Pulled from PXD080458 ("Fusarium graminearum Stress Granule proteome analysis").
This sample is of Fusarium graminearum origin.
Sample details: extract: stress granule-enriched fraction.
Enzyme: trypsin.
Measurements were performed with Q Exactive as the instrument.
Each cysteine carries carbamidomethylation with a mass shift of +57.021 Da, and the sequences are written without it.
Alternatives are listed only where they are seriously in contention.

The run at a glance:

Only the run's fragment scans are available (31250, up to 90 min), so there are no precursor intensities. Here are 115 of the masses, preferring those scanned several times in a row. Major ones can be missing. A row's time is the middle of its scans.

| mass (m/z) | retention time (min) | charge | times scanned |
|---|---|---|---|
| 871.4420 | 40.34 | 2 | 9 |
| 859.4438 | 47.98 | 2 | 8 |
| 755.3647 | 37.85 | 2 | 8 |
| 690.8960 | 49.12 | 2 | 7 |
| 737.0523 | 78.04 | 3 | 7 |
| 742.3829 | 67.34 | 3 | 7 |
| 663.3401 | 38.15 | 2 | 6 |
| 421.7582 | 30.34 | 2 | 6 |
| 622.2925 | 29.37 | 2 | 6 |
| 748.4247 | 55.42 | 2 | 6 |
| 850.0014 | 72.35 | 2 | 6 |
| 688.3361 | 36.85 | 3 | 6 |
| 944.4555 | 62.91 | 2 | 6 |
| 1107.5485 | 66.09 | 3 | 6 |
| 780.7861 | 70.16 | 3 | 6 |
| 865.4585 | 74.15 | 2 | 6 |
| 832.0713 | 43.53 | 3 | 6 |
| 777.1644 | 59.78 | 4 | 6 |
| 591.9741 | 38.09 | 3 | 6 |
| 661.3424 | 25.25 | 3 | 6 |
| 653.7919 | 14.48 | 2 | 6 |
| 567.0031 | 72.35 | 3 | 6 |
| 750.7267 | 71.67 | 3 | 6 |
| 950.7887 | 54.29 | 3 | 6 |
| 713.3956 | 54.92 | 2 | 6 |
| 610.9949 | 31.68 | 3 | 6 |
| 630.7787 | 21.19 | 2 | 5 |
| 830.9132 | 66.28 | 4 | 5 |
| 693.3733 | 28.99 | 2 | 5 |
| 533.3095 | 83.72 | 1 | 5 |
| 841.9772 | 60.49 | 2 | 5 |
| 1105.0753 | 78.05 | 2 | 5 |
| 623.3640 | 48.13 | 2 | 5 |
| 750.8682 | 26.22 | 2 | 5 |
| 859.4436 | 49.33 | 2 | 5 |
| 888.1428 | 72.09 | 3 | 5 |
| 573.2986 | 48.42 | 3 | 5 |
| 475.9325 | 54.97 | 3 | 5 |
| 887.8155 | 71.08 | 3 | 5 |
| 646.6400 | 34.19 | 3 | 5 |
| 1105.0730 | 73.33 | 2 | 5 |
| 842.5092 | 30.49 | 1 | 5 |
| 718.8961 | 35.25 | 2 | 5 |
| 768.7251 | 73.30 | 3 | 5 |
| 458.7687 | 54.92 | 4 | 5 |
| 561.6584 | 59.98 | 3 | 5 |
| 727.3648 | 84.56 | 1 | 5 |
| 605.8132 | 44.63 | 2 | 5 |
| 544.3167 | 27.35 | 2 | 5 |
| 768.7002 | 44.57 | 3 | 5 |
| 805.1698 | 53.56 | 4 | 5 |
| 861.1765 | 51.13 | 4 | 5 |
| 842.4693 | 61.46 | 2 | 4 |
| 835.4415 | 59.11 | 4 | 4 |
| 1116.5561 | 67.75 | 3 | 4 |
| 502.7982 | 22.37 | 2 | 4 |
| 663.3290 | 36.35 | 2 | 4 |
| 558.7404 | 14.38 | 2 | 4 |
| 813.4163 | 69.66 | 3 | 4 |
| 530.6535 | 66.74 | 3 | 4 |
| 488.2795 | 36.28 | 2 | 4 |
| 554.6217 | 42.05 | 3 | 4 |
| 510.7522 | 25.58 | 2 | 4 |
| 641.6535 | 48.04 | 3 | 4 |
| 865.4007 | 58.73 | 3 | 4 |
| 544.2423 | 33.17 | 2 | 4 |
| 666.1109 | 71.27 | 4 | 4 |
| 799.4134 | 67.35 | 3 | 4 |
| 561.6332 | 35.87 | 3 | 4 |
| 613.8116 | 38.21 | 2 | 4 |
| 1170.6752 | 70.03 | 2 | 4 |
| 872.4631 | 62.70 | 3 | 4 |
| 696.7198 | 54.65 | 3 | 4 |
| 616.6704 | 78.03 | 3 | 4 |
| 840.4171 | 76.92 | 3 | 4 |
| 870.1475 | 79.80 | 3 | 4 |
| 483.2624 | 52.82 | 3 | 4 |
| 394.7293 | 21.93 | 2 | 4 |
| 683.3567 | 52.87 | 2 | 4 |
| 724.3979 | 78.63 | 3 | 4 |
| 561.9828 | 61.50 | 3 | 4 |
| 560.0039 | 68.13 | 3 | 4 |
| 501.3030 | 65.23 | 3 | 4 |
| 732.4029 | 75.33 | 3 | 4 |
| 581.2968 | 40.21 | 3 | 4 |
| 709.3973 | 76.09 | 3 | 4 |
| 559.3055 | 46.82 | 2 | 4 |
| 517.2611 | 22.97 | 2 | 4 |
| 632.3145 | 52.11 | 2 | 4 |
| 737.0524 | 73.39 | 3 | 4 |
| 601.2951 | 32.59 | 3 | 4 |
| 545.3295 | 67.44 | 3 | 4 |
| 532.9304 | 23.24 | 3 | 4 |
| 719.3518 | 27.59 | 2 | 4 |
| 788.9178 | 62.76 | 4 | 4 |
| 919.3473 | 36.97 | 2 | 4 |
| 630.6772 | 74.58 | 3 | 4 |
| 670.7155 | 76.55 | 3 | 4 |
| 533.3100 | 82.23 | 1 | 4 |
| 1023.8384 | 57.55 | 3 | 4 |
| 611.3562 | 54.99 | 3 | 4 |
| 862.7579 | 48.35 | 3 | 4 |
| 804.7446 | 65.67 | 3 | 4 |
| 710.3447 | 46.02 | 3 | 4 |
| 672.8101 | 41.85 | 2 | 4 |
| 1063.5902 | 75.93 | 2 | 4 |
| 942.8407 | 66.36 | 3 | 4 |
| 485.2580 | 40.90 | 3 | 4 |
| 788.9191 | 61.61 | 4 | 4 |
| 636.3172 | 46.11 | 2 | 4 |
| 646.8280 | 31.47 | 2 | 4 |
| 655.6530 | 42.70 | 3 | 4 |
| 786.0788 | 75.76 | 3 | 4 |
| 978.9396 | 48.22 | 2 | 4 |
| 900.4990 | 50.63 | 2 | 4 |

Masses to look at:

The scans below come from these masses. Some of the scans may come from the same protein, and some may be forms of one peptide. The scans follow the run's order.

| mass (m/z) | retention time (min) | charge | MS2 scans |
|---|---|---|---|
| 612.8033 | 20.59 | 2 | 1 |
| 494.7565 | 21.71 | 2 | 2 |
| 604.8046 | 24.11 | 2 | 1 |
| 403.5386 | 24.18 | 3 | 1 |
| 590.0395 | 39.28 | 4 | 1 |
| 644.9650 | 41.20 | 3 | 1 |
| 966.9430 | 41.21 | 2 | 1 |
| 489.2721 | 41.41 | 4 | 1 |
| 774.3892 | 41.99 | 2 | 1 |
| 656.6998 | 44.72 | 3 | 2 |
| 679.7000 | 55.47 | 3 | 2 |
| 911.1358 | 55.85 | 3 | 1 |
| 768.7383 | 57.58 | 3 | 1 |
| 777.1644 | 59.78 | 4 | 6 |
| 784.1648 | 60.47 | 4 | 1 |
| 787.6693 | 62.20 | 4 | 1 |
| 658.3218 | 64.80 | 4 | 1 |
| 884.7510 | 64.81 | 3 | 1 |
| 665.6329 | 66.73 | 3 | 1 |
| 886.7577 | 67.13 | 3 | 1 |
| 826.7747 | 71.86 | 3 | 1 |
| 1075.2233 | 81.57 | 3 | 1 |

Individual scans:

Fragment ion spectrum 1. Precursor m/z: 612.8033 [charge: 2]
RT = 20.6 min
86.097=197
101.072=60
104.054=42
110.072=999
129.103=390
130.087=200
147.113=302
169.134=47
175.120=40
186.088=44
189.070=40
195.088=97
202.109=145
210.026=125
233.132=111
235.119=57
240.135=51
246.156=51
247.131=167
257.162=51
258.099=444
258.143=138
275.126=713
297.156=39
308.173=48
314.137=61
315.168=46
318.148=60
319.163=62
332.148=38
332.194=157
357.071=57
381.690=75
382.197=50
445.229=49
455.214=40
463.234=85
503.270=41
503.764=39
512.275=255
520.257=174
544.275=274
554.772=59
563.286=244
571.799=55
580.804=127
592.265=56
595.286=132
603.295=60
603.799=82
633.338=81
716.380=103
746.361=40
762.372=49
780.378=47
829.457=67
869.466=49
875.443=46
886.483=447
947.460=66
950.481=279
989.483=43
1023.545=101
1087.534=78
Fragment matches: 110.072 -> H immonium | 275.126 -> b_2 | 886.483 -> y_9-CH4SO | 129.103 -> y_1-H2O | 147.113 -> y_1 | 950.481 -> y_9 | 544.275 -> y_10^2+ | 512.275 -> y_10-CH4SO^2+ | 130.087 -> y_1-NH3 | 86.097 -> L/I immonium | 520.257 -> y_5 | 247.131 -> a_2 | 332.194 -> y_3 | 258.143 -> y_2-NH3 | 580.804 -> p-CH4SO^2+ | 716.380 -> y_7-CH4SO | 1023.545 -> y_10-CH4SO | 195.088 -> int(HG) | 463.234 -> y_4 | 603.799 -> p-H2O^2+ | 633.338 -> y_6 | 1087.534 -> y_10 | 381.690 -> b_7^2+ | 829.457 -> y_8-CH4SO | 314.137 -> b_3-H2O | 101.072 -> Q immonium | 318.148 -> int(GIM(+15.99)) | 592.265 -> b_5 | 257.162 -> y_2-H2O | 762.372 -> b_7 | 445.229 -> b_4 | 308.173 -> int(HGI) | 780.378 -> y_7 | 315.168 -> y_3-NH3 | 186.088 -> int(GQ) | 104.054 -> M immonium | 189.070 -> int(GM) | 332.148 -> b_3
Candidates, best first: {"HHGIM(+15.99)IGMGQK": "confident"}

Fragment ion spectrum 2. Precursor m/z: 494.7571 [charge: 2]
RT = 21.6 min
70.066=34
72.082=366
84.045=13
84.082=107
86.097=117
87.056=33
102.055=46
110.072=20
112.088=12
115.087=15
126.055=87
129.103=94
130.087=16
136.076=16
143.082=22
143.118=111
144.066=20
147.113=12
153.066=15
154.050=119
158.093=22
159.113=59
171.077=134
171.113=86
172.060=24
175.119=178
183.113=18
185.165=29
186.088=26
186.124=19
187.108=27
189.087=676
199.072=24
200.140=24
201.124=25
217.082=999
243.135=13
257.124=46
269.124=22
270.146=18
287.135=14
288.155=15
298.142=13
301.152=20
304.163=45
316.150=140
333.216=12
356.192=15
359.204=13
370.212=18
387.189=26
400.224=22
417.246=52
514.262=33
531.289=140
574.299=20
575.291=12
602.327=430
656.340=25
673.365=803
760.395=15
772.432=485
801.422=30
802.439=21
Fragment matches: 217.082 -> b_2 | 673.365 -> y_6 | 189.087 -> a_2 | 772.432 -> y_7 | 602.327 -> y_5 | 72.082 -> V immonium | 175.119 -> y_1 | 531.289 -> y_4 | 316.150 -> b_3 | 86.097 -> L/I immonium | 143.118 -> int(VA-CO) | 171.113 -> int(VA) | 417.246 -> y_3 | 257.124 -> int(AAN) | 102.055 -> E immonium | 304.163 -> y_2 | 514.262 -> y_4-NH3 | 87.056 -> N immonium | 186.088 -> int(AN) | 387.189 -> b_4 | 656.340 -> y_6-NH3 | 199.072 -> b_2-H2O | 143.082 -> int(AA) | 400.224 -> y_3-NH3 | 158.093 -> y_1-NH3 | 370.212 -> int(AANL) | 288.155 -> a_3 | 115.087 -> int(AA-CO) | 356.192 -> int(VAAN) | 287.135 -> y_2-NH3 | 243.135 -> int(LE) | 84.045 -> E-H2O immonium | 298.142 -> b_3-H2O | 112.088 -> R-NH3 immonium
Candidates, best first: {"SEVAANLER": "confident"}

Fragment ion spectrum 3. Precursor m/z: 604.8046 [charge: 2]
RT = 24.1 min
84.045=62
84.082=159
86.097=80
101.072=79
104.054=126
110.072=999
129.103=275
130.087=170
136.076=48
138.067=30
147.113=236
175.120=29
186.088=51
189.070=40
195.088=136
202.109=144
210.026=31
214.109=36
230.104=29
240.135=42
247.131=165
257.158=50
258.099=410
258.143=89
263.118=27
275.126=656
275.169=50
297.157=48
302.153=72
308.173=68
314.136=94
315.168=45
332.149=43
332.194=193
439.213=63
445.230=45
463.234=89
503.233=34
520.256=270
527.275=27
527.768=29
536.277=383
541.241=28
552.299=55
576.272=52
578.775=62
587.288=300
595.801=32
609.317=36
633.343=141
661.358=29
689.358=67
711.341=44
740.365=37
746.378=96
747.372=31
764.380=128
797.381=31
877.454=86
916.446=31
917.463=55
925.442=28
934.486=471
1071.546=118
Relative to scan 1, the neutral mass is about 16.00 Da lighter. Shared peaks include that scan's b_2, b_3, b_4, y_1, y_3, y_4, y_5 and y_6. Shifted by that mass: scan 1's b_5 to 576.272, b_7 to 746.378, y_7 to 764.380, y_9 to 934.486, y_10 to 1071.546.
Fragment matches: 110.072 -> H immonium | 275.126 -> b_2 | 934.486 -> y_9 | 536.277 -> y_10^2+ | 129.103 -> y_1-H2O | 520.256 -> y_5 | 147.113 -> y_1 | 332.194 -> y_3 | 130.087 -> y_1-NH3 | 247.131 -> a_2 | 84.082 -> K-NH3 immonium | 633.343 -> y_6 | 195.088 -> int(HG) | 764.380 -> y_7 | 104.054 -> M immonium | 1071.546 -> y_10 | 746.378 -> b_7 | 314.136 -> b_3-H2O | 463.234 -> y_4 | 258.143 -> y_2-NH3 | 86.097 -> L/I immonium | 101.072 -> Q immonium | 302.153 -> int(GIM) | 308.173 -> int(HGI) | 689.358 -> b_6 | 439.213 -> b_8^2+ | 84.045 -> Q-NH3 immonium | 917.463 -> y_9-NH3 | 576.272 -> b_5 | 186.088 -> int(GQ) | 275.169 -> y_2 | 445.230 -> b_4 | 315.168 -> y_3-NH3 | 332.149 -> b_3 | 189.070 -> int(GM) | 503.233 -> y_5-NH3 | 595.801 -> p-H2O^2+ | 527.768 -> y_10-NH3^2+ | 661.358 -> a_6
Candidates, best first: {"HHGIMIGMGQK": "confident"}

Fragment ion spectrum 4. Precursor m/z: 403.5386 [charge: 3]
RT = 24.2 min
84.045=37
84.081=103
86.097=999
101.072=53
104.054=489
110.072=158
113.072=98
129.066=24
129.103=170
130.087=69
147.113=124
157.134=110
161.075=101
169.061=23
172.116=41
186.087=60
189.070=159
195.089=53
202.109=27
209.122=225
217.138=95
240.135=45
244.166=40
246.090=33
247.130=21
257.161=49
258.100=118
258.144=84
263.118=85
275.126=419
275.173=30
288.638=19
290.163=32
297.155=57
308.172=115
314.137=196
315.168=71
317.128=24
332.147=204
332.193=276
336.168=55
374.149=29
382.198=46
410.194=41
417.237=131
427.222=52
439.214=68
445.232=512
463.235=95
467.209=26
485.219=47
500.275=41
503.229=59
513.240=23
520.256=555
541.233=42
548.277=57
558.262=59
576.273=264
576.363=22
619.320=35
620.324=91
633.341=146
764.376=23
Same neutral mass as scan 3, in a different charge state and at about the same time. The peaks in common include scan 3's b_8^2+, y_1, y_2, y_3, y_4, y_5, y_6 and y_7.
Fragment matches: 86.097 -> L/I immonium | 520.256 -> y_5 | 445.232 -> b_4 | 104.054 -> M immonium | 275.126 -> b_2 | 332.193 -> y_3 | 576.273 -> b_5 | 332.147 -> b_3 | 314.137 -> b_3-H2O | 129.103 -> y_1-H2O | 189.070 -> int(GM) | 110.072 -> H immonium | 633.341 -> y_6 | 417.237 -> a_4 | 147.113 -> y_1 | 308.172 -> int(HGI) | 84.081 -> K-NH3 immonium | 161.075 -> int(GM-CO) | 463.235 -> y_4 | 258.144 -> y_2-NH3 | 315.168 -> y_3-NH3 | 130.087 -> y_1-NH3 | 439.214 -> b_8^2+ | 186.087 -> int(GQ) | 558.262 -> b_5-H2O | 503.229 -> y_5-NH3 | 548.277 -> a_5 | 101.072 -> Q immonium | 195.089 -> int(HG) | 427.222 -> b_4-H2O | 257.161 -> y_2-H2O | 84.045 -> Q-NH3 immonium | 246.090 -> int(GMG) | 275.173 -> y_2 | 374.149 -> int(GMGQ) | 317.128 -> int(MGQ) | 764.376 -> y_7 | 247.130 -> a_2 | 288.638 -> b_5^2+
Candidates, best first: {"HHGIMIGMGQK": "confident"}

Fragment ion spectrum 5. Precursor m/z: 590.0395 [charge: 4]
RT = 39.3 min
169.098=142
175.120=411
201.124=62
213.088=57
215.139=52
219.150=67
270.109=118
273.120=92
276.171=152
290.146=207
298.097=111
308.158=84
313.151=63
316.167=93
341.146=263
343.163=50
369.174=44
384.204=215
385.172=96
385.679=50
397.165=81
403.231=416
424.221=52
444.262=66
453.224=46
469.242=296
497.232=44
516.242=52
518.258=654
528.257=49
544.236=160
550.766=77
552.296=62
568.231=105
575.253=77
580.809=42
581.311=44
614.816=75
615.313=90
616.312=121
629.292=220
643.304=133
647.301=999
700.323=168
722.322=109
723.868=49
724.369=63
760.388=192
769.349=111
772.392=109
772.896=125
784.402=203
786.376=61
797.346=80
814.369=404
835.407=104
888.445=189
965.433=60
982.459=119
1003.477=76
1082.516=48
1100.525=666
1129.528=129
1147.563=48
Fragment matches: 647.301 -> y_5 | 1100.525 -> y_10 | 518.258 -> y_4 | 403.231 -> y_3 | 175.120 -> y_1 | 814.369 -> b_7 | 341.146 -> int(PDGA) | 629.292 -> y_5-H2O | 384.204 -> b_3 | 290.146 -> y_2 | 760.388 -> y_6 | 888.445 -> y_8 | 700.323 -> b_6 | 544.236 -> b_4 | 276.171 -> int(FK) | 169.098 -> int(PA) | 643.304 -> b_5 | 1129.528 -> b_10 | 772.896 -> y_14^2+ 13C | 982.459 -> b_9 | 270.109 -> int(PDG) | 298.097 -> int(HC) | 772.392 -> y_14^2+ | 316.167 -> int(PAF) | 273.120 -> y_2-NH3 | 615.313 -> a_5 | 397.165 -> int(VHC) | 797.346 -> b_7-NH3 | 550.766 -> y_10^2+ | 1003.477 -> y_9 | 614.816 -> y_11^2+ | 219.150 -> a_2 | 444.262 -> int(PAFK) | 313.151 -> b_5-H2O^2+ | 724.369 -> y_13^2+ 13C | 786.376 -> a_7 | 965.433 -> b_9-NH3 | 213.088 -> int(PD) | 516.242 -> a_4 | 723.868 -> y_13^2+ | 1082.516 -> y_10-H2O
Candidates, best first: {"FVHCVGNPAFKPDGAIEDIDR": "confident"}

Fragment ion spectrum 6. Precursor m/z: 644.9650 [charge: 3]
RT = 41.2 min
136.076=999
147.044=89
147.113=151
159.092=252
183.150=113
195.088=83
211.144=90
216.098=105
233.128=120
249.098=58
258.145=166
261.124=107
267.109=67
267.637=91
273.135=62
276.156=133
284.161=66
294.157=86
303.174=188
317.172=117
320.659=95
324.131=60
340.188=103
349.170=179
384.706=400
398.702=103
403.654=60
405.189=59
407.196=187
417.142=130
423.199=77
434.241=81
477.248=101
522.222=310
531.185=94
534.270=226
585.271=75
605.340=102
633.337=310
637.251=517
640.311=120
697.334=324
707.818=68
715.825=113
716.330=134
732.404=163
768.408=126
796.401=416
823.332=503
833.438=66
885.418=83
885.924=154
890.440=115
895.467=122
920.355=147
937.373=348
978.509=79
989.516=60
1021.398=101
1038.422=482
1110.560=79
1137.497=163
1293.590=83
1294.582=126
Fragment matches: 136.076 -> Y immonium | 637.251 -> y_5 | 823.332 -> y_6 | 1038.422 -> y_8 | 796.401 -> b_7 | 937.373 -> y_7 | 697.334 -> b_6 | 522.222 -> y_4 | 633.337 -> int(PIEHGV) | 159.092 -> W immonium | 534.270 -> int(PIEHG) | 407.196 -> y_3 | 349.170 -> b_6^2+ | 258.145 -> y_2-H2O | 1137.497 -> y_9 | 885.924 -> y_15^2+ 13C | 147.113 -> y_1 | 920.355 -> y_7-NH3 | 716.330 -> y_12^2+ 13C | 276.156 -> y_2 | 417.142 -> int(WDD) | 768.408 -> a_7 | 1294.582 -> y_11 13C | 895.467 -> b_8 | 640.311 -> b_5 | 233.128 -> a_2 | 183.150 -> int(PI-CO) | 715.825 -> y_12^2+ | 261.124 -> b_2 | 216.098 -> int(TN) | 398.702 -> b_7^2+ | 340.188 -> int(PIE) | 1021.398 -> y_8-NH3 | 477.248 -> int(PIEH) | 320.659 -> b_5^2+ | 531.185 -> int(NWDD) | 211.144 -> int(PI) | 294.157 -> int(HGV) | 1293.590 -> y_11 | 195.088 -> int(HG) | 885.418 -> y_15^2+ | 978.509 -> b_9-H2O | 1110.560 -> b_10 | 423.199 -> int(EHGV) | 267.109 -> int(EH) | 403.654 -> y_6-NH3^2+ | 324.131 -> int(EHG) | 249.098 -> int(EH-H2O)
Candidates, best first: {"YPIEHGVVTNWDDMEK": "confident"}

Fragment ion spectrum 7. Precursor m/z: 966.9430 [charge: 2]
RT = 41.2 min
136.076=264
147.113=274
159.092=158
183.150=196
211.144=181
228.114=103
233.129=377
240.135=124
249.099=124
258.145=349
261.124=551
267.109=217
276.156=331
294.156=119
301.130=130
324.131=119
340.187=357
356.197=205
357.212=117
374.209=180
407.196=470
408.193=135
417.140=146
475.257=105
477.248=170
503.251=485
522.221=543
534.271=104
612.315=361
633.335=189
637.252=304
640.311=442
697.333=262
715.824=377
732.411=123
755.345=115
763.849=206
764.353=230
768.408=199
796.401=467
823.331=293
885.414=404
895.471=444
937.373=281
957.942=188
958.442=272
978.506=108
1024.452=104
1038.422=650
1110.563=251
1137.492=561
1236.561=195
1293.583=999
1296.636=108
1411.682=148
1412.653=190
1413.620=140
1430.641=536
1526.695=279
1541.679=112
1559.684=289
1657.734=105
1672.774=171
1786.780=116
The same neutral mass as scan 6, in a different charge state and at about the same time. The peaks in common include that scan's y_5, y_6, y_7, y_8, y_9, y_11, y_12^2+ and y_15^2+.
Fragment matches: 1293.583 -> y_11 | 1038.422 -> y_8 | 1137.492 -> y_9 | 261.124 -> b_2 | 522.221 -> y_4 | 1430.641 -> y_12 | 503.251 -> b_4 | 407.196 -> y_3 | 796.401 -> b_7 | 895.471 -> b_8 | 640.311 -> b_5 | 885.414 -> y_15^2+ | 233.129 -> a_2 | 715.824 -> y_12^2+ | 612.315 -> a_5 | 340.187 -> int(PIE) | 258.145 -> y_2-H2O | 276.156 -> y_2 | 637.252 -> y_5 | 823.331 -> y_6 | 1559.684 -> y_13 | 937.373 -> y_7 | 1526.695 -> b_13 | 147.113 -> y_1 | 958.442 -> p-NH3^2+ | 136.076 -> Y immonium | 697.333 -> b_6 | 1110.563 -> b_10 | 764.353 -> b_13^2+ 13C | 267.109 -> int(EH) | 763.849 -> b_13^2+ | 356.197 -> b_3-H2O | 768.408 -> a_7 | 183.150 -> int(PI-CO) | 1236.561 -> y_10 | 633.335 -> int(PIEHGV) | 957.942 -> p-H2O^2+ | 211.144 -> int(PI) | 374.209 -> b_3 | 1672.774 -> y_14 | 477.248 -> int(PIEH) | 159.092 -> W immonium | 417.140 -> int(WDD) | 1413.620 -> y_12-NH3 | 301.130 -> int(NW) | 249.099 -> int(EH-H2O) | 294.156 -> int(HGV) | 324.131 -> int(EHG) | 357.212 -> int(GVVT) | 1786.780 -> b_15 | 755.345 -> b_13-NH3^2+ | 1541.679 -> y_13-H2O | 1296.636 -> b_11 | 978.506 -> b_9-H2O | 475.257 -> a_4 | 1657.734 -> b_14 | 534.271 -> int(PIEHG)
Candidates, best first: {"YPIEHGVVTNWDDMEK": "confident"}

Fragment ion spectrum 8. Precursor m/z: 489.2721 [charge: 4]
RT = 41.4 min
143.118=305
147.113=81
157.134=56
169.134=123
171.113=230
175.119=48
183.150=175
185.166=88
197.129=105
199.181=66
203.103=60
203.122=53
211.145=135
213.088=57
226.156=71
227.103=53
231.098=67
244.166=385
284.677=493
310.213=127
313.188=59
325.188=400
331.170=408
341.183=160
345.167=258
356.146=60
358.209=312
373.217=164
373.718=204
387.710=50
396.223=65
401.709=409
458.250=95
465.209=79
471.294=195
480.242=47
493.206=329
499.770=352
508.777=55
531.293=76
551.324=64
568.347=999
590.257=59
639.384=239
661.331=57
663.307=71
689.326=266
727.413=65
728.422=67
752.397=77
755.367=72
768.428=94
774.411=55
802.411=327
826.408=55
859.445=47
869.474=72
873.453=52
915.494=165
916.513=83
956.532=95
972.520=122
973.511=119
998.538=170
Fragment matches: 568.347 -> y_5 | 284.677 -> y_5^2+ | 325.188 -> int(PIN) | 244.166 -> y_2 | 493.206 -> int(PEEH) | 358.209 -> y_3 | 143.118 -> a_2 | 689.326 -> int(PEEHPV) | 639.384 -> y_6 | 171.113 -> b_2 | 471.294 -> y_4 | 341.183 -> y_3-NH3 | 310.213 -> int(PVL) | 972.520 -> b_9 | 768.428 -> y_7 | 147.113 -> y_1 | 869.474 -> y_8 | 226.156 -> y_2-H2O | 663.307 -> b_6 | 396.223 -> int(APIN) | 551.324 -> y_5-NH3 | 356.146 -> int(PEE) | 590.257 -> int(PEEHP)
Candidates, best first: {"VAPEEHPVLLTEAPINPK": "confident"}

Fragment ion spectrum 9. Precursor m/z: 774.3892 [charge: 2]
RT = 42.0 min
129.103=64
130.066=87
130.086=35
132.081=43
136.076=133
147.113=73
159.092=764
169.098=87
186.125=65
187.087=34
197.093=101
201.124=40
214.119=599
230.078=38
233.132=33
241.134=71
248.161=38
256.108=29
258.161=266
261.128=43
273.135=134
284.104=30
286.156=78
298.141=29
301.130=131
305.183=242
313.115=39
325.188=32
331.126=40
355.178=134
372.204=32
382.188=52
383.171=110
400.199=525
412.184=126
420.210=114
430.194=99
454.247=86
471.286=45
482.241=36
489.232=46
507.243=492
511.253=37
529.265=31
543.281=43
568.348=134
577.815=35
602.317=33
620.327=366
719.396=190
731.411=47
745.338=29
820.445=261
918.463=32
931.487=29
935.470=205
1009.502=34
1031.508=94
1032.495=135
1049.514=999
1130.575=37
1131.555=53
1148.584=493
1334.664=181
Fragment matches: 1049.514 -> y_10 | 159.092 -> W immonium | 214.119 -> b_2 | 400.199 -> b_3 | 1148.584 -> y_11 | 507.243 -> y_5 | 620.327 -> y_6 | 258.161 -> int(WV-CO) | 820.445 -> y_8 | 305.183 -> y_3 | 935.470 -> y_9 | 719.396 -> y_7 | 1334.664 -> y_12 | 1032.495 -> y_10-NH3 | 273.135 -> int(NW-CO) | 301.130 -> int(NW) | 420.210 -> y_4 | 383.171 -> b_3-NH3 | 197.093 -> b_2-NH3 | 430.194 -> int(VNDT) | 1031.508 -> y_10-H2O | 286.156 -> int(WV) | 147.113 -> y_1 | 186.125 -> a_2 | 129.103 -> y_1-H2O | 1131.555 -> y_11-NH3 | 382.188 -> b_3-H2O | 489.232 -> y_5-H2O | 331.126 -> int(NDT) | 201.124 -> int(TV) | 313.115 -> int(NDT-H2O) | 248.161 -> y_2 | 230.078 -> int(ND) | 1130.575 -> y_11-H2O | 482.241 -> b_4-NH3 | 130.086 -> y_1-NH3 | 602.317 -> y_6-H2O | 372.204 -> a_3
Candidates, best first: {"VNWVNDTVISDGTK": "confident"}

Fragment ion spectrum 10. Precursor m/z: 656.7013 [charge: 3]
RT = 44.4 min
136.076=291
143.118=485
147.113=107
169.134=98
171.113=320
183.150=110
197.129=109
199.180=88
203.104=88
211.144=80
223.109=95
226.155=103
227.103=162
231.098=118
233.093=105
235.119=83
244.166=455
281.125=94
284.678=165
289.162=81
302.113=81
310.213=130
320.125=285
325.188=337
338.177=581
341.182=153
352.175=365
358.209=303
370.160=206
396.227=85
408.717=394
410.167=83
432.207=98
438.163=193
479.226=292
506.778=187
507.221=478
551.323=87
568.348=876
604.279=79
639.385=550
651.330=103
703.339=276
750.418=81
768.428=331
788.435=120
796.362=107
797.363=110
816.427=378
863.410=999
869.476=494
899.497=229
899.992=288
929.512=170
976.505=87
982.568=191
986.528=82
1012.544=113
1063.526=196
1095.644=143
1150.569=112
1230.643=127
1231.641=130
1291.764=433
Fragment matches: 568.348 -> y_5 | 639.385 -> y_6 | 869.476 -> y_8 | 143.118 -> a_2 | 507.221 -> int(PEE(+14.02)H) | 244.166 -> y_2 | 1291.764 -> y_12 | 325.188 -> int(PIN) | 768.428 -> y_7 | 171.113 -> b_2 | 358.209 -> y_3 | 899.992 -> y_16^2+ 13C | 703.339 -> int(PEE(+14.02)HPV) | 899.497 -> y_16^2+ | 370.160 -> int(PEE(+14.02)) | 982.568 -> y_9 | 284.678 -> y_5^2+ | 341.182 -> y_3-NH3 | 1095.644 -> y_10 | 310.213 -> int(PVL) | 147.113 -> y_1 | 226.155 -> y_2-H2O | 551.323 -> y_5-NH3 | 396.227 -> int(APIN) | 410.167 -> int(EE(+14.02)H) | 986.528 -> b_9 | 750.418 -> y_7-H2O | 604.279 -> int(PEE(+14.02)HP)
Candidates, best first: {"VAPEE(+14.02)HPVLLTEAPINPK": "possible", "VAPE(+14.02)EHPVLLTEAPINPK": "possible"}
The fragments leave the site open.

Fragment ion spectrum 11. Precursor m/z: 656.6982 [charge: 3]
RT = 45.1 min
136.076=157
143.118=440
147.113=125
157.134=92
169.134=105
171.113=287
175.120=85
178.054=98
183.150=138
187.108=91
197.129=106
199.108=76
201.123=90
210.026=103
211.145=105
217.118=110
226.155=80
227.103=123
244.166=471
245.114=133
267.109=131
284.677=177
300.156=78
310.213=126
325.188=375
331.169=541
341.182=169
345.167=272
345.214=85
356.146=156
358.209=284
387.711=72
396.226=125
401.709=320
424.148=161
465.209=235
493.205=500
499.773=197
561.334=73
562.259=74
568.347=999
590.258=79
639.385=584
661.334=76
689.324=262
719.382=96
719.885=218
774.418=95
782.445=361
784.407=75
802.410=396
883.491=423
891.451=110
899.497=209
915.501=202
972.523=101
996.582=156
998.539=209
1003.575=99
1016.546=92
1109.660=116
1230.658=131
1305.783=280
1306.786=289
Against scan 8, the neutral mass is about 14.01 Da heavier. Recurring here: scan 8's b_2, b_9, y_1, y_2, y_3, y_5, y_5^2+ and y_6. Moved by the same mass: scan 8's y_7 to 782.445, y_8 to 883.491.
Fragment matches: 568.347 -> y_5 | 639.385 -> y_6 | 493.205 -> int(PEEH) | 244.166 -> y_2 | 143.118 -> a_2 | 883.491 -> y_8 | 325.188 -> int(PIN) | 782.445 -> y_7 | 1306.786 -> y_12 13C | 171.113 -> b_2 | 358.209 -> y_3 | 1305.783 -> y_12 | 689.324 -> int(PEEHPV) | 899.497 -> y_16^2+ | 284.677 -> y_5^2+ | 341.182 -> y_3-NH3 | 356.146 -> int(PEE) | 996.582 -> y_9 | 183.150 -> int(PI-CO) | 245.114 -> int(TE(+14.02)) | 267.109 -> int(EH) | 310.213 -> int(PVL) | 396.226 -> int(APIN) | 147.113 -> y_1 | 227.103 -> int(PE) | 1109.660 -> y_10 | 217.118 -> int(TE(+14.02)-CO) | 197.129 -> int(PV) | 169.134 -> int(PV-CO) | 211.145 -> int(PI) | 972.523 -> b_9 | 226.155 -> y_2-H2O | 590.258 -> int(PEEHP) | 199.108 -> int(PE-CO)
Candidates, best first: {"VAPEEHPVLLTE(+14.02)APINPK": "probable"}

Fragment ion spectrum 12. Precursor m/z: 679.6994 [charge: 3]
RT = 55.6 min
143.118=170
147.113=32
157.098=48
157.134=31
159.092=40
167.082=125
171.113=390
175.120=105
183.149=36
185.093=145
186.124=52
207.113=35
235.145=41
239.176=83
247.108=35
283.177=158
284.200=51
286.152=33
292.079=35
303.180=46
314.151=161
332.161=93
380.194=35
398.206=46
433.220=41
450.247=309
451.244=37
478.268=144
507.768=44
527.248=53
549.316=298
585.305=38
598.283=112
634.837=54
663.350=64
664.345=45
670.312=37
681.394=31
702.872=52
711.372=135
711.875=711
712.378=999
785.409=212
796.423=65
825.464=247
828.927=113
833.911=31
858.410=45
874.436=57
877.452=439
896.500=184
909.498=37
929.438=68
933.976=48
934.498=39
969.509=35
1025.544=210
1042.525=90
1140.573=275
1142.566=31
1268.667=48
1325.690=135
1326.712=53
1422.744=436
Fragment matches: 712.378 -> y_5 | 711.875 -> y_12^2+ | 877.452 -> y_15^2+ | 1422.744 -> y_12 | 171.113 -> b_2 | 450.247 -> y_3 | 549.316 -> y_4 | 1140.573 -> y_9 | 825.464 -> y_6 | 785.409 -> y_13^2+ | 1025.544 -> y_8 | 896.500 -> y_7 | 143.118 -> a_2 | 314.151 -> int(PSF-H2O) | 283.177 -> int(PGK) | 185.093 -> int(PS) | 167.082 -> int(PS-H2O) | 828.927 -> y_14^2+ | 598.283 -> int(PGKDEA) | 175.120 -> y_1 | 332.161 -> int(PSF) | 634.837 -> y_10^2+ | 527.248 -> int(PGKDE) | 702.872 -> y_12-H2O^2+ | 186.124 -> int(GK) | 284.200 -> b_3 | 157.098 -> int(PS-CO) | 1268.667 -> y_10 | 303.180 -> y_2 | 398.206 -> int(PGKD) | 433.220 -> y_3-NH3 | 585.305 -> y_15^3+ | 969.509 -> y_17^2+ | 286.152 -> y_2-NH3
Candidates, best first: {"VALPSFPGKDEALYVFQR": "confident"}

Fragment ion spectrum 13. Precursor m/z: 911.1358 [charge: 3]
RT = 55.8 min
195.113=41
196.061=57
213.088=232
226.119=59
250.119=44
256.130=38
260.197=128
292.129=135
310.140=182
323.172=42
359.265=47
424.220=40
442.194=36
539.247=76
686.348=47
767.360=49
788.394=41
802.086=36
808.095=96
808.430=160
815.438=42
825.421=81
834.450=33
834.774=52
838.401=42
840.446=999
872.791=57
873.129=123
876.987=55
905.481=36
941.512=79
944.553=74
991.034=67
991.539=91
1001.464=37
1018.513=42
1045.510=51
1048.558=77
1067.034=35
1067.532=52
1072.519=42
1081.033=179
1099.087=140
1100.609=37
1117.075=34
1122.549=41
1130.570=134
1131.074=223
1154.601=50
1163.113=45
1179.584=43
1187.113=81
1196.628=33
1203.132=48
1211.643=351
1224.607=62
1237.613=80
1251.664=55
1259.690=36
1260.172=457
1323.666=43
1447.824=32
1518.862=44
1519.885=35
Fragment matches: 840.446 -> y_24^3+ | 1260.172 -> y_24^2+ | 1211.643 -> y_23^2+ | 213.088 -> b_2 | 310.140 -> b_3 | 808.430 -> y_23^3+ 13C | 1099.087 -> y_21^2+ | 292.129 -> b_3-H2O | 260.197 -> y_2 | 873.129 -> y_25^3+ 13C | 808.095 -> y_23^3+ | 991.539 -> y_19^2+ 13C | 941.512 -> y_18^2+ | 1048.558 -> y_20^2+ | 539.247 -> int(PPQTD) | 944.553 -> y_10 | 991.034 -> y_19^2+ | 872.791 -> y_25^3+ | 876.987 -> y_17^2+ | 1251.664 -> y_24-NH3^2+ | 1154.601 -> y_22-NH3^2+ | 1203.132 -> y_23-NH3^2+ | 359.265 -> y_3 | 1163.113 -> y_22^2+ | 1518.862 -> y_15 | 323.172 -> int(PPQ) | 1072.519 -> b_20^2+ | 424.220 -> int(PPQT) | 442.194 -> int(PQTD) | 1447.824 -> y_14
Candidates, best first: {"DPPPQTDVEAYASIFRPSTATGAVLK": "confident"}

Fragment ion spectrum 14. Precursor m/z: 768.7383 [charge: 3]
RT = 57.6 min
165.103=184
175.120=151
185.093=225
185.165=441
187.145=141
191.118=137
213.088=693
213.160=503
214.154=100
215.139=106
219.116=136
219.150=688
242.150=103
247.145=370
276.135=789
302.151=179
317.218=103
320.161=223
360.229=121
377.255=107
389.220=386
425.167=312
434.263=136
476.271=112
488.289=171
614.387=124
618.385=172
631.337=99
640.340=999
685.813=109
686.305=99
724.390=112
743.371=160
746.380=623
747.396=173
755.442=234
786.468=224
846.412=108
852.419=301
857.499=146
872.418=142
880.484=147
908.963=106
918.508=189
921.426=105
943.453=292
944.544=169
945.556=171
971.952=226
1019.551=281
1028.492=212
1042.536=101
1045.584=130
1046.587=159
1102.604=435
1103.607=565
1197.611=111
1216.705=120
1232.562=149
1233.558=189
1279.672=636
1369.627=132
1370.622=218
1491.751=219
Fragment matches: 640.340 -> y_11^2+ | 1279.672 -> y_11 | 746.380 -> y_13^2+ | 213.160 -> b_2 | 185.165 -> a_2 | 389.220 -> int(LFQ) | 425.167 -> int(PDPD) | 852.419 -> y_15^2+ | 1019.551 -> y_9 | 755.442 -> y_7 | 1491.751 -> y_13 | 918.508 -> y_8 | 618.385 -> y_6 | 488.289 -> b_4 | 434.263 -> y_4 | 360.229 -> b_3 | 908.963 -> y_16^2+ | 631.337 -> y_11-H2O^2+
Candidates, best first: {"VLFQLPDPDPYTYHAITSVK": "confident"}
Probably mixed in: WSETGADYVVESTGVFTTIDK, charge 3, m/z 769.03; its peaks: 476.271 -> y_4 | 724.390 -> y_6 | 880.484 -> y_8 | 1197.611 -> y_11

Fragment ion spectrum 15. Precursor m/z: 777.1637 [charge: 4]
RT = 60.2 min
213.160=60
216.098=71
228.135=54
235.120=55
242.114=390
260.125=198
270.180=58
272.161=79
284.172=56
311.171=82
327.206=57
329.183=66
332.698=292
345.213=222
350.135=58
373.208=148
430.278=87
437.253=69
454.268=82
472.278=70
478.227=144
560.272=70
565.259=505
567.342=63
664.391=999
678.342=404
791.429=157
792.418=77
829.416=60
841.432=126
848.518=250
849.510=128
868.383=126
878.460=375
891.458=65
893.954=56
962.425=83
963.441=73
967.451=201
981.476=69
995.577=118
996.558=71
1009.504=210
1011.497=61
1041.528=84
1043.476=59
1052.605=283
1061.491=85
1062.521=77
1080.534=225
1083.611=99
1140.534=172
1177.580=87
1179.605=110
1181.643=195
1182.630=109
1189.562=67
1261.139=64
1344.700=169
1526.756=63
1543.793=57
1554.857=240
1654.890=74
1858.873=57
Fragment matches: 664.391 -> y_6 | 242.114 -> b_3-H2O | 332.698 -> y_6^2+ | 1052.605 -> y_10 | 848.518 -> y_8 | 1554.857 -> y_14 | 345.213 -> a_4 | 260.125 -> b_3 | 1181.643 -> y_11 | 1344.700 -> y_12 | 373.208 -> b_4 | 995.577 -> y_9 | 430.278 -> y_4 | 454.268 -> b_5-H2O | 272.161 -> int(TGI) | 472.278 -> b_5 | 560.272 -> int(PIYEG) | 437.253 -> int(VTHV) | 1261.139 -> y_24^2+ | 567.342 -> y_5 | 213.160 -> int(IV) | 350.135 -> int(YEG) | 270.180 -> int(GIV) | 284.172 -> y_5^2+ | 235.120 -> int(PH)
Candidates, best first: {"TTGIVLDSGDGVTHVVPIYEGFALPHAIAR": "probable"}

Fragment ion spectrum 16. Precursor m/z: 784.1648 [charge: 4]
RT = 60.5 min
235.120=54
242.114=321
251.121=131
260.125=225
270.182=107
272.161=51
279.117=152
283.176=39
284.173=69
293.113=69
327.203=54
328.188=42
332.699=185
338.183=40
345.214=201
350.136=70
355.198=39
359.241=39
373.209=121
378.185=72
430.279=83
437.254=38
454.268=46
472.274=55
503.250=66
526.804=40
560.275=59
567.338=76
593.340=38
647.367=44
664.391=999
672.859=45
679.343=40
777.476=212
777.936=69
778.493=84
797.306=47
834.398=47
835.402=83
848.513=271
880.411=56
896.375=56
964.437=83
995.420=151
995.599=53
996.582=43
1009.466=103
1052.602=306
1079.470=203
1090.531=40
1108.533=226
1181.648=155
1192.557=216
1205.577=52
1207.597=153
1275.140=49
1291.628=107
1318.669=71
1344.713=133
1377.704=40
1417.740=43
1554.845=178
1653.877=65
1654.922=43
Fragment matches: 664.391 -> y_6 | 242.114 -> b_3-H2O | 1052.602 -> y_10 | 848.513 -> y_8 | 260.125 -> b_3 | 777.476 -> y_7 | 345.214 -> a_4 | 332.699 -> y_6^2+ | 1554.845 -> y_14 | 1181.648 -> y_11 | 1344.713 -> y_12 | 373.209 -> b_4 | 270.182 -> int(GIV) | 430.279 -> y_4 | 567.338 -> y_5 | 350.136 -> int(YEG) | 293.113 -> int(YE) | 284.173 -> y_5^2+ | 503.250 -> int(PIYE) | 560.275 -> int(PIYEG) | 472.274 -> b_5 | 235.120 -> int(PH) | 272.161 -> int(TGI) | 1275.140 -> y_24^2+ | 454.268 -> b_5-H2O | 672.859 -> y_12^2+ | 647.367 -> y_6-NH3 | 328.188 -> int(VLD) | 526.804 -> y_10^2+ | 338.183 -> int(VTH) | 359.241 -> y_3 | 355.198 -> b_4-H2O | 437.254 -> int(VTHV)
Candidates, best first: {"TTGIVLDS(+27.99)GDGVTHVVPIYEGFALPHAIAR": "unlikely", "TTGIVLDSGDGVT(+27.99)HVVPIYEGFALPHAIAR": "unlikely"}
The fragments leave the site open.

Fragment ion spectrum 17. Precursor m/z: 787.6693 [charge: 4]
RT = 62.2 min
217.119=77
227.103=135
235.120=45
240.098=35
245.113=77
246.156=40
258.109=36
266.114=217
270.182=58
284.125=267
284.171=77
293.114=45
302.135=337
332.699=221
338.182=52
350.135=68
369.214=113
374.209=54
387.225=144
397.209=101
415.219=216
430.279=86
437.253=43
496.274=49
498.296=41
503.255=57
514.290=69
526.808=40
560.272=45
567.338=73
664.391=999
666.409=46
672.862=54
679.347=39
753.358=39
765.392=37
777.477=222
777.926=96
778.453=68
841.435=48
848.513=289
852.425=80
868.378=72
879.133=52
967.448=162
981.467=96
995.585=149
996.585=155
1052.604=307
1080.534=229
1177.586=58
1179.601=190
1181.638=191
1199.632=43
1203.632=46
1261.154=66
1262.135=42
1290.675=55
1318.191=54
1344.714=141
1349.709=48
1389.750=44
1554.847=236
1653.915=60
Relative to scan 15, this peptide measures about 42.02 Da heavier. Recurring here: that scan's y_6^2+, y_8, y_9, y_10, y_11, y_12, y_14 and y_24^2+. Shifted by that mass: that scan's b_5 to 514.290.
Fragment matches: 664.391 -> y_6 | 302.135 -> b_3 | 1052.604 -> y_10 | 848.513 -> y_8 | 284.125 -> b_3-H2O | 1554.847 -> y_14 | 777.477 -> y_7 | 332.699 -> y_6^2+ | 415.219 -> b_4 | 1181.638 -> y_11 | 996.585 -> y_9 13C | 995.585 -> y_9 | 387.225 -> a_4 | 1344.714 -> y_12 | 227.103 -> b_2-H2O | 397.209 -> b_4-H2O | 777.926 -> y_14^2+ | 430.279 -> y_4 | 217.119 -> a_2 | 245.113 -> b_2 | 284.171 -> y_5^2+ | 567.338 -> y_5 | 514.290 -> b_5 | 350.135 -> int(YEG) | 1261.154 -> y_24^2+ | 1653.915 -> y_15 | 270.182 -> int(GIV) | 503.255 -> int(PIYE) | 374.209 -> int(PIY) | 672.862 -> y_12^2+ | 338.182 -> int(VTH) | 496.274 -> b_5-H2O | 1203.632 -> y_23^2+ | 560.272 -> int(PIYEG) | 293.114 -> int(YE) | 235.120 -> int(PH) | 437.253 -> int(VTHV) | 498.296 -> y_9^2+ | 526.808 -> y_10^2+ | 246.156 -> y_2
Candidates, best first: {"(+42.01)-TTGIVLDSGDGVTHVVPIYEGFALPHAIAR": "probable"}

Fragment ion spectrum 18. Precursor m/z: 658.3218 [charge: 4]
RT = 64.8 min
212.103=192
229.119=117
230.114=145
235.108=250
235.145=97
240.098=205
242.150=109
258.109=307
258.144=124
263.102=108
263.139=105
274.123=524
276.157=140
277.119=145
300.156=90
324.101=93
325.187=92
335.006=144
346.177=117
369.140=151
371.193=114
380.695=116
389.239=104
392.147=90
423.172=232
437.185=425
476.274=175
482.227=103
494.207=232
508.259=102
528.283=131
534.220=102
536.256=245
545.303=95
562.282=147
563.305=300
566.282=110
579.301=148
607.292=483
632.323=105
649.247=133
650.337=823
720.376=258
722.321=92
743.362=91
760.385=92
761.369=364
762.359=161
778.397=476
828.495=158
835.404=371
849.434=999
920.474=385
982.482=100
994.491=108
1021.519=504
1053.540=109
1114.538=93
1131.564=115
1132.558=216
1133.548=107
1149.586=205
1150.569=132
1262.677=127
Fragment matches: 849.434 -> y_8 | 650.337 -> y_6 | 274.123 -> b_2 | 1021.519 -> y_10 | 607.292 -> b_5 | 778.397 -> y_7 | 437.185 -> b_3 | 920.474 -> y_9 | 835.404 -> b_7 | 761.369 -> y_7-NH3 | 258.109 -> int(EQ) | 563.305 -> y_5 | 720.376 -> b_6 | 235.108 -> int(DF-CO) | 536.256 -> b_4 | 494.207 -> int(CYVA) | 423.172 -> int(CYV) | 1132.558 -> y_11-NH3 | 1149.586 -> y_11 | 240.098 -> int(EQ-H2O) | 212.103 -> int(QT-H2O) | 476.274 -> y_4 | 579.301 -> a_5 | 277.119 -> int(FE) | 230.114 -> int(QT) | 276.157 -> y_2 | 258.144 -> y_2-H2O | 229.119 -> int(LD) | 380.695 -> y_7-H2O^2+ | 1131.564 -> y_11-H2O | 371.193 -> int(QEI) | 566.282 -> y_11-H2O^2+ | 242.150 -> int(IQ) | 263.102 -> int(DF) | 632.323 -> y_6-H2O | 263.139 -> int(YV) | 389.239 -> y_3 | 508.259 -> a_4 | 534.220 -> int(FEQE) | 982.482 -> b_8 | 235.145 -> int(YV-CO) | 324.101 -> int(CY) | 760.385 -> y_14^2+ | 392.147 -> int(DFE) | 300.156 -> int(ALD)
Candidates, best first: {"LCYVALDFEQEIQTAAQSSSLEK": "confident"}

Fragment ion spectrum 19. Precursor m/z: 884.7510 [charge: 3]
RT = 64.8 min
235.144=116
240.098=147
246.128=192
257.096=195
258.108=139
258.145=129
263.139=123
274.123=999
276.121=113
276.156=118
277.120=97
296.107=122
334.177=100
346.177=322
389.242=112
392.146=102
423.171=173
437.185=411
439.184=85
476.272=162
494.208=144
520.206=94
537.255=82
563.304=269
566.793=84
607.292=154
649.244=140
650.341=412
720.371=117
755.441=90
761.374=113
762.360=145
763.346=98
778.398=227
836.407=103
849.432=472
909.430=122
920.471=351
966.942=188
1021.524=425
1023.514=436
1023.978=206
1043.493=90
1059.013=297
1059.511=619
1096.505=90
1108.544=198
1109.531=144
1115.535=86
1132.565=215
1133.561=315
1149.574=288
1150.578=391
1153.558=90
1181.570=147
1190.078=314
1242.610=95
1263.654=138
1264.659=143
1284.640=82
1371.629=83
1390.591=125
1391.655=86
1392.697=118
Against scan 18, the neutral mass is about 21.97 Da heavier. Recurring here: scan 18's y_4, y_5, y_6, y_7, y_8, y_9, y_10 and y_11.
Fragment matches: 274.123 -> b_2 | 1059.511 -> y_19^2+ 13C | 849.432 -> y_8 | 1021.524 -> y_10 | 650.341 -> y_6 | 437.185 -> b_3 | 1150.578 -> y_11 13C | 920.471 -> y_9 | 1190.078 -> y_21^2+ | 1059.013 -> y_19^2+ | 1149.574 -> y_11 | 563.304 -> y_5 | 778.398 -> y_7 | 1132.565 -> y_11-NH3 | 1108.544 -> y_20^2+ | 246.128 -> a_2 | 966.942 -> y_17^2+ | 423.171 -> int(CYV) | 476.272 -> y_4 | 607.292 -> b_5 | 1181.570 -> y_21-NH3^2+ | 240.098 -> int(EQ-H2O) | 762.360 -> y_14-H2O^2+ | 494.208 -> int(CYVA) | 258.108 -> int(EQ) | 258.145 -> y_2-H2O | 1390.591 -> b_11 | 263.139 -> int(YV) | 909.430 -> y_16^2+ | 276.156 -> y_2 | 720.371 -> b_6 | 235.144 -> int(YV-CO) | 761.374 -> y_7-NH3 | 389.242 -> y_3 | 392.146 -> int(DFE) | 334.177 -> int(YVA) | 277.120 -> int(FE) | 520.206 -> int(DFEQ)
Candidates, best first: {"LCYVALDFEQEIQTAAQSSSLEK + a sodium ion in place of a proton (+21.982 Da) (site open)": "probable"}

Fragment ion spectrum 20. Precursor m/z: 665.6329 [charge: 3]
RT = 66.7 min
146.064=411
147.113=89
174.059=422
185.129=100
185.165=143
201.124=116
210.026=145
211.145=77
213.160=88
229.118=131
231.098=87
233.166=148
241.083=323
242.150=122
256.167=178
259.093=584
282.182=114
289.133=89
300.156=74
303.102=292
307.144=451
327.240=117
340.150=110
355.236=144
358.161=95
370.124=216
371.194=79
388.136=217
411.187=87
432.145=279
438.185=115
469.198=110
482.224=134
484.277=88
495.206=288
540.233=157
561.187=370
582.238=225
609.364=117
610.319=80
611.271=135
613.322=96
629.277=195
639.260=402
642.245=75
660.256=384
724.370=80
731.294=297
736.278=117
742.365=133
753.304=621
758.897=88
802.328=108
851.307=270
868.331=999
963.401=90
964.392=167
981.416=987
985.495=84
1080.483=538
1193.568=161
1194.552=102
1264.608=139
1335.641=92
Fragment matches: 868.331 -> y_8 | 981.416 -> y_9 | 753.304 -> y_7 | 259.093 -> int(EE) | 1080.483 -> y_10 | 307.144 -> y_2 | 174.059 -> b_1 | 146.064 -> a_1 | 639.260 -> y_6 | 660.256 -> b_5 | 561.187 -> b_4 | 241.083 -> int(EE-H2O) | 731.294 -> b_6 | 303.102 -> b_2 | 495.206 -> y_4 | 432.145 -> b_3 | 851.307 -> y_8-NH3 | 582.238 -> y_5 | 388.136 -> int(EEE) | 370.124 -> int(EEE-H2O) | 256.167 -> int(AAL) | 964.392 -> y_9-NH3 | 1193.568 -> y_11 | 355.236 -> int(VAAL) | 185.165 -> int(LV-CO) | 1264.608 -> y_12 | 229.118 -> int(EV) | 242.150 -> int(VAA) | 736.278 -> y_7-NH3 | 201.124 -> int(EV-CO) | 438.185 -> y_3 | 340.150 -> int(EEV-H2O) | 802.328 -> b_7 | 185.129 -> int(AL) | 358.161 -> int(EEV) | 1335.641 -> y_13 | 963.401 -> y_9-H2O | 147.113 -> y_1 | 289.133 -> y_2-H2O | 213.160 -> int(LV) | 231.098 -> int(EE-CO) | 371.194 -> int(EVAA) | 642.245 -> b_5-H2O | 300.156 -> int(EVA)
Candidates, best first: {"(+42.01)-MEEEVAALVIDNGSGMCK": "confident"}

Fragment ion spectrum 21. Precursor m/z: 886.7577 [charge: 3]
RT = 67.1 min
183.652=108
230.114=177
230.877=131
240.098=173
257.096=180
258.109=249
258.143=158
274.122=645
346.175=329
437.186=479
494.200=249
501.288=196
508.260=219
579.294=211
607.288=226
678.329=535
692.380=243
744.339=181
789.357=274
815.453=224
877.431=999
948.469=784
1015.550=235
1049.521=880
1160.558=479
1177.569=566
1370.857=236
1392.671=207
Fragment matches: 877.431 -> y_8 | 1049.521 -> y_10 | 948.469 -> y_9 | 274.122 -> b_2 | 1177.569 -> y_11 | 678.329 -> y_6 | 1160.558 -> y_11-NH3 | 437.186 -> b_3 | 789.357 -> y_7-NH3 | 258.109 -> int(EQ) | 607.288 -> b_5 | 579.294 -> a_5 | 230.114 -> int(QT) | 240.098 -> int(EQ-H2O) | 258.143 -> y_2-H2O
Candidates, best first: {"LCYVALDFEQEIQTAAQS(+27.99)SSLEK": "unlikely", "LCYVALDFEQEIQTAAQSS(+27.99)SLEK": "unlikely", "LCYVALDFEQEIQTAAQSSS(+27.99)LEK": "unlikely"}
The fragments leave the site open.

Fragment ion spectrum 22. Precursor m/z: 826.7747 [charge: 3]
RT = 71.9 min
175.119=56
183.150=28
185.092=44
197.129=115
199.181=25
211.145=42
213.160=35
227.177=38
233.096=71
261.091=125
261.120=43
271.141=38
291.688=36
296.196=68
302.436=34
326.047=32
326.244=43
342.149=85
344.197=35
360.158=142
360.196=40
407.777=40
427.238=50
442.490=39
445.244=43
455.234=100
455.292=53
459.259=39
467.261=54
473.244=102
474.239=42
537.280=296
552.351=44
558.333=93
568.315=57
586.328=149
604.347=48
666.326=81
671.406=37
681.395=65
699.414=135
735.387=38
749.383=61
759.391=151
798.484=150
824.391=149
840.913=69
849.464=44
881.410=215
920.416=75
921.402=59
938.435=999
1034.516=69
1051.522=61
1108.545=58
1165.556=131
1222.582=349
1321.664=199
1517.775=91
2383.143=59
Fragment matches: 938.435 -> y_10 | 1222.582 -> y_14 | 537.280 -> y_5 | 881.410 -> y_9 | 1321.664 -> y_15 | 759.391 -> y_17^2+ | 798.484 -> b_7 | 824.391 -> y_8 | 586.328 -> b_5 | 360.158 -> b_3 | 699.414 -> b_6 | 1165.556 -> y_13 | 261.091 -> b_2 | 197.129 -> int(PV) | 473.244 -> b_4 | 455.234 -> b_4-H2O | 558.333 -> a_5 | 1517.775 -> y_17 | 342.149 -> b_3-H2O | 666.326 -> y_6 | 920.416 -> y_10-H2O | 233.096 -> a_2 | 840.913 -> y_18^2+ | 296.196 -> int(PVV) | 681.395 -> b_6-H2O | 1051.522 -> y_11 | 921.402 -> y_10-NH3 | 1108.545 -> y_12 | 568.315 -> b_5-H2O | 175.119 -> y_1 | 467.261 -> int(PVVGGG) | 326.244 -> int(VLL) | 459.259 -> int(VYPV) | 271.141 -> int(VGGG) | 227.177 -> int(LL) | 213.160 -> int(VL) | 199.181 -> int(LL-CO)
Candidates, best first: {"EMVLLLVYPVVGGGIGGGTEGGFTR": "confident"}

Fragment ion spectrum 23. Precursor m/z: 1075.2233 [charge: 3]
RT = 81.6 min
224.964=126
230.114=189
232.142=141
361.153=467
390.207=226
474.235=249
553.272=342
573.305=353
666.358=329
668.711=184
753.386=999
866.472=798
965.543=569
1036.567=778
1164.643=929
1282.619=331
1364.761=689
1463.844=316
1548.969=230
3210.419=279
Fragment matches: 753.386 -> y_7 | 1164.643 -> y_11 | 866.472 -> y_8 | 1036.567 -> y_10 | 1364.761 -> y_13 | 965.543 -> y_9 | 361.153 -> b_3 | 573.305 -> b_5 | 553.272 -> y_5 | 1282.619 -> b_11 | 666.358 -> y_6 | 1463.844 -> y_14 | 474.235 -> b_4 | 390.207 -> y_4 | 230.114 -> int(TQ) | 232.142 -> y_2
Candidates, best first: {"MTQIVFETFNAPAFYVSIQAVLSLYASGR": "confident"}

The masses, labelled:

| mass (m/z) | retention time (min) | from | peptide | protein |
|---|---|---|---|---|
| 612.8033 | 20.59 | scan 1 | HHGIM(+15.99)IGMGQK | Uncharacterized protein (A0A2H3HM62) |
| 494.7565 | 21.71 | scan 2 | SEVAANLER | Uncharacterized protein (A0A2H3GB80) |
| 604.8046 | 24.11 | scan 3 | HHGIMIGMGQK | Uncharacterized protein (A0A2H3HM62) |
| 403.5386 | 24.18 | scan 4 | HHGIMIGMGQK | Uncharacterized protein (A0A2H3HM62) |
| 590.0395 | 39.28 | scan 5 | FVHCVGNPAFKPDGAIEDIDR | Uncharacterized protein (A0A2H3GB80) |
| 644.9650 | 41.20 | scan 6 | YPIEHGVVTNWDDMEK | Uncharacterized protein (A0A2H3HM62) |
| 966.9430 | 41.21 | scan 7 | YPIEHGVVTNWDDMEK | Uncharacterized protein (A0A2H3HM62) |
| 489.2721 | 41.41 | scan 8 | VAPEEHPVLLTEAPINPK | Uncharacterized protein (A0A2H3HM62) |
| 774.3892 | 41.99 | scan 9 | VNWVNDTVISDGTK | Uncharacterized protein (A0A2H3GB80) |
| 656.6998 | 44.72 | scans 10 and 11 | VAPEEHPVLLTE(+14.02)APINPK | Uncharacterized protein (A0A2H3HM62) |
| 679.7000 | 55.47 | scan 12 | VALPSFPGKDEALYVFQR | Uncharacterized protein (A0A2H3GB80) |
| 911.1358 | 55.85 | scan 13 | DPPPQTDVEAYASIFRPSTATGAVLK | Uncharacterized protein (A0A2H3GB80) |
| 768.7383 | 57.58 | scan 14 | VLFQLPDPDPYTYHAITSVK | Uncharacterized protein (A0A2H3GB80) |
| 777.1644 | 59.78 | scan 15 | TTGIVLDSGDGVTHVVPIYEGFALPHAIAR | Uncharacterized protein (A0A2H3HM62) |
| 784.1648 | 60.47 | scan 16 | TTGIVLDS(+27.99)GDGVTHVVPIYEGFALPHAIAR (only a guess) | Uncharacterized protein (A0A2H3HM62), if the peptide is right |
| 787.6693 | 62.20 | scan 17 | (+42.01)-TTGIVLDSGDGVTHVVPIYEGFALPHAIAR | Uncharacterized protein (A0A2H3HM62) |
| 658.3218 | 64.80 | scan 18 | LCYVALDFEQEIQTAAQSSSLEK | Uncharacterized protein (A0A2H3HM62) |
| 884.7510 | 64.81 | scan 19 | LCYVALDFEQEIQTAAQSSSLEK with a sodium ion in place of a proton (+21.982 Da); the site is not settled | Uncharacterized protein (A0A2H3HM62) |
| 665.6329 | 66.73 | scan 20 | (+42.01)-MEEEVAALVIDNGSGMCK | Uncharacterized protein (A0A2H3HM62) |
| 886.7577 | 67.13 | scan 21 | LCYVALDFEQEIQTAAQS(+27.99)SSLEK (only a guess) | Uncharacterized protein (A0A2H3HM62), if the peptide is right |
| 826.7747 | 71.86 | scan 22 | EMVLLLVYPVVGGGIGGGTEGGFTR | Uncharacterized protein (A0A2H3GB80) |
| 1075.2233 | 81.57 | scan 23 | MTQIVFETFNAPAFYVSIQAVLSLYASGR | Uncharacterized protein (A0A2H3HM62) |

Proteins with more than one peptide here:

- Scans 1, 3, 4, 6, 7, 8, 10, 11, 15, 17, 18, 19, 20 and 23: 7 peptides of Uncharacterized protein (FUG_LOCUS421443, A0A2H3HM62, Gibberella zeae). These scans cover residues 1-18, 40-50, 69-84, 96-113, 119-177 and 216-238 of its 375 residues. Scans 16 and 21 may belong here too.
- Scans 2, 5, 9, 12, 13, 14 and 22: 7 peptides of Uncharacterized protein (FUG_LOCUS55347, A0A2H3GB80, Gibberella zeae). These scans cover residues 6-26, 45-64, 93-118, 131-139, 257-270, 280-304 and 351-368 of its 375 residues.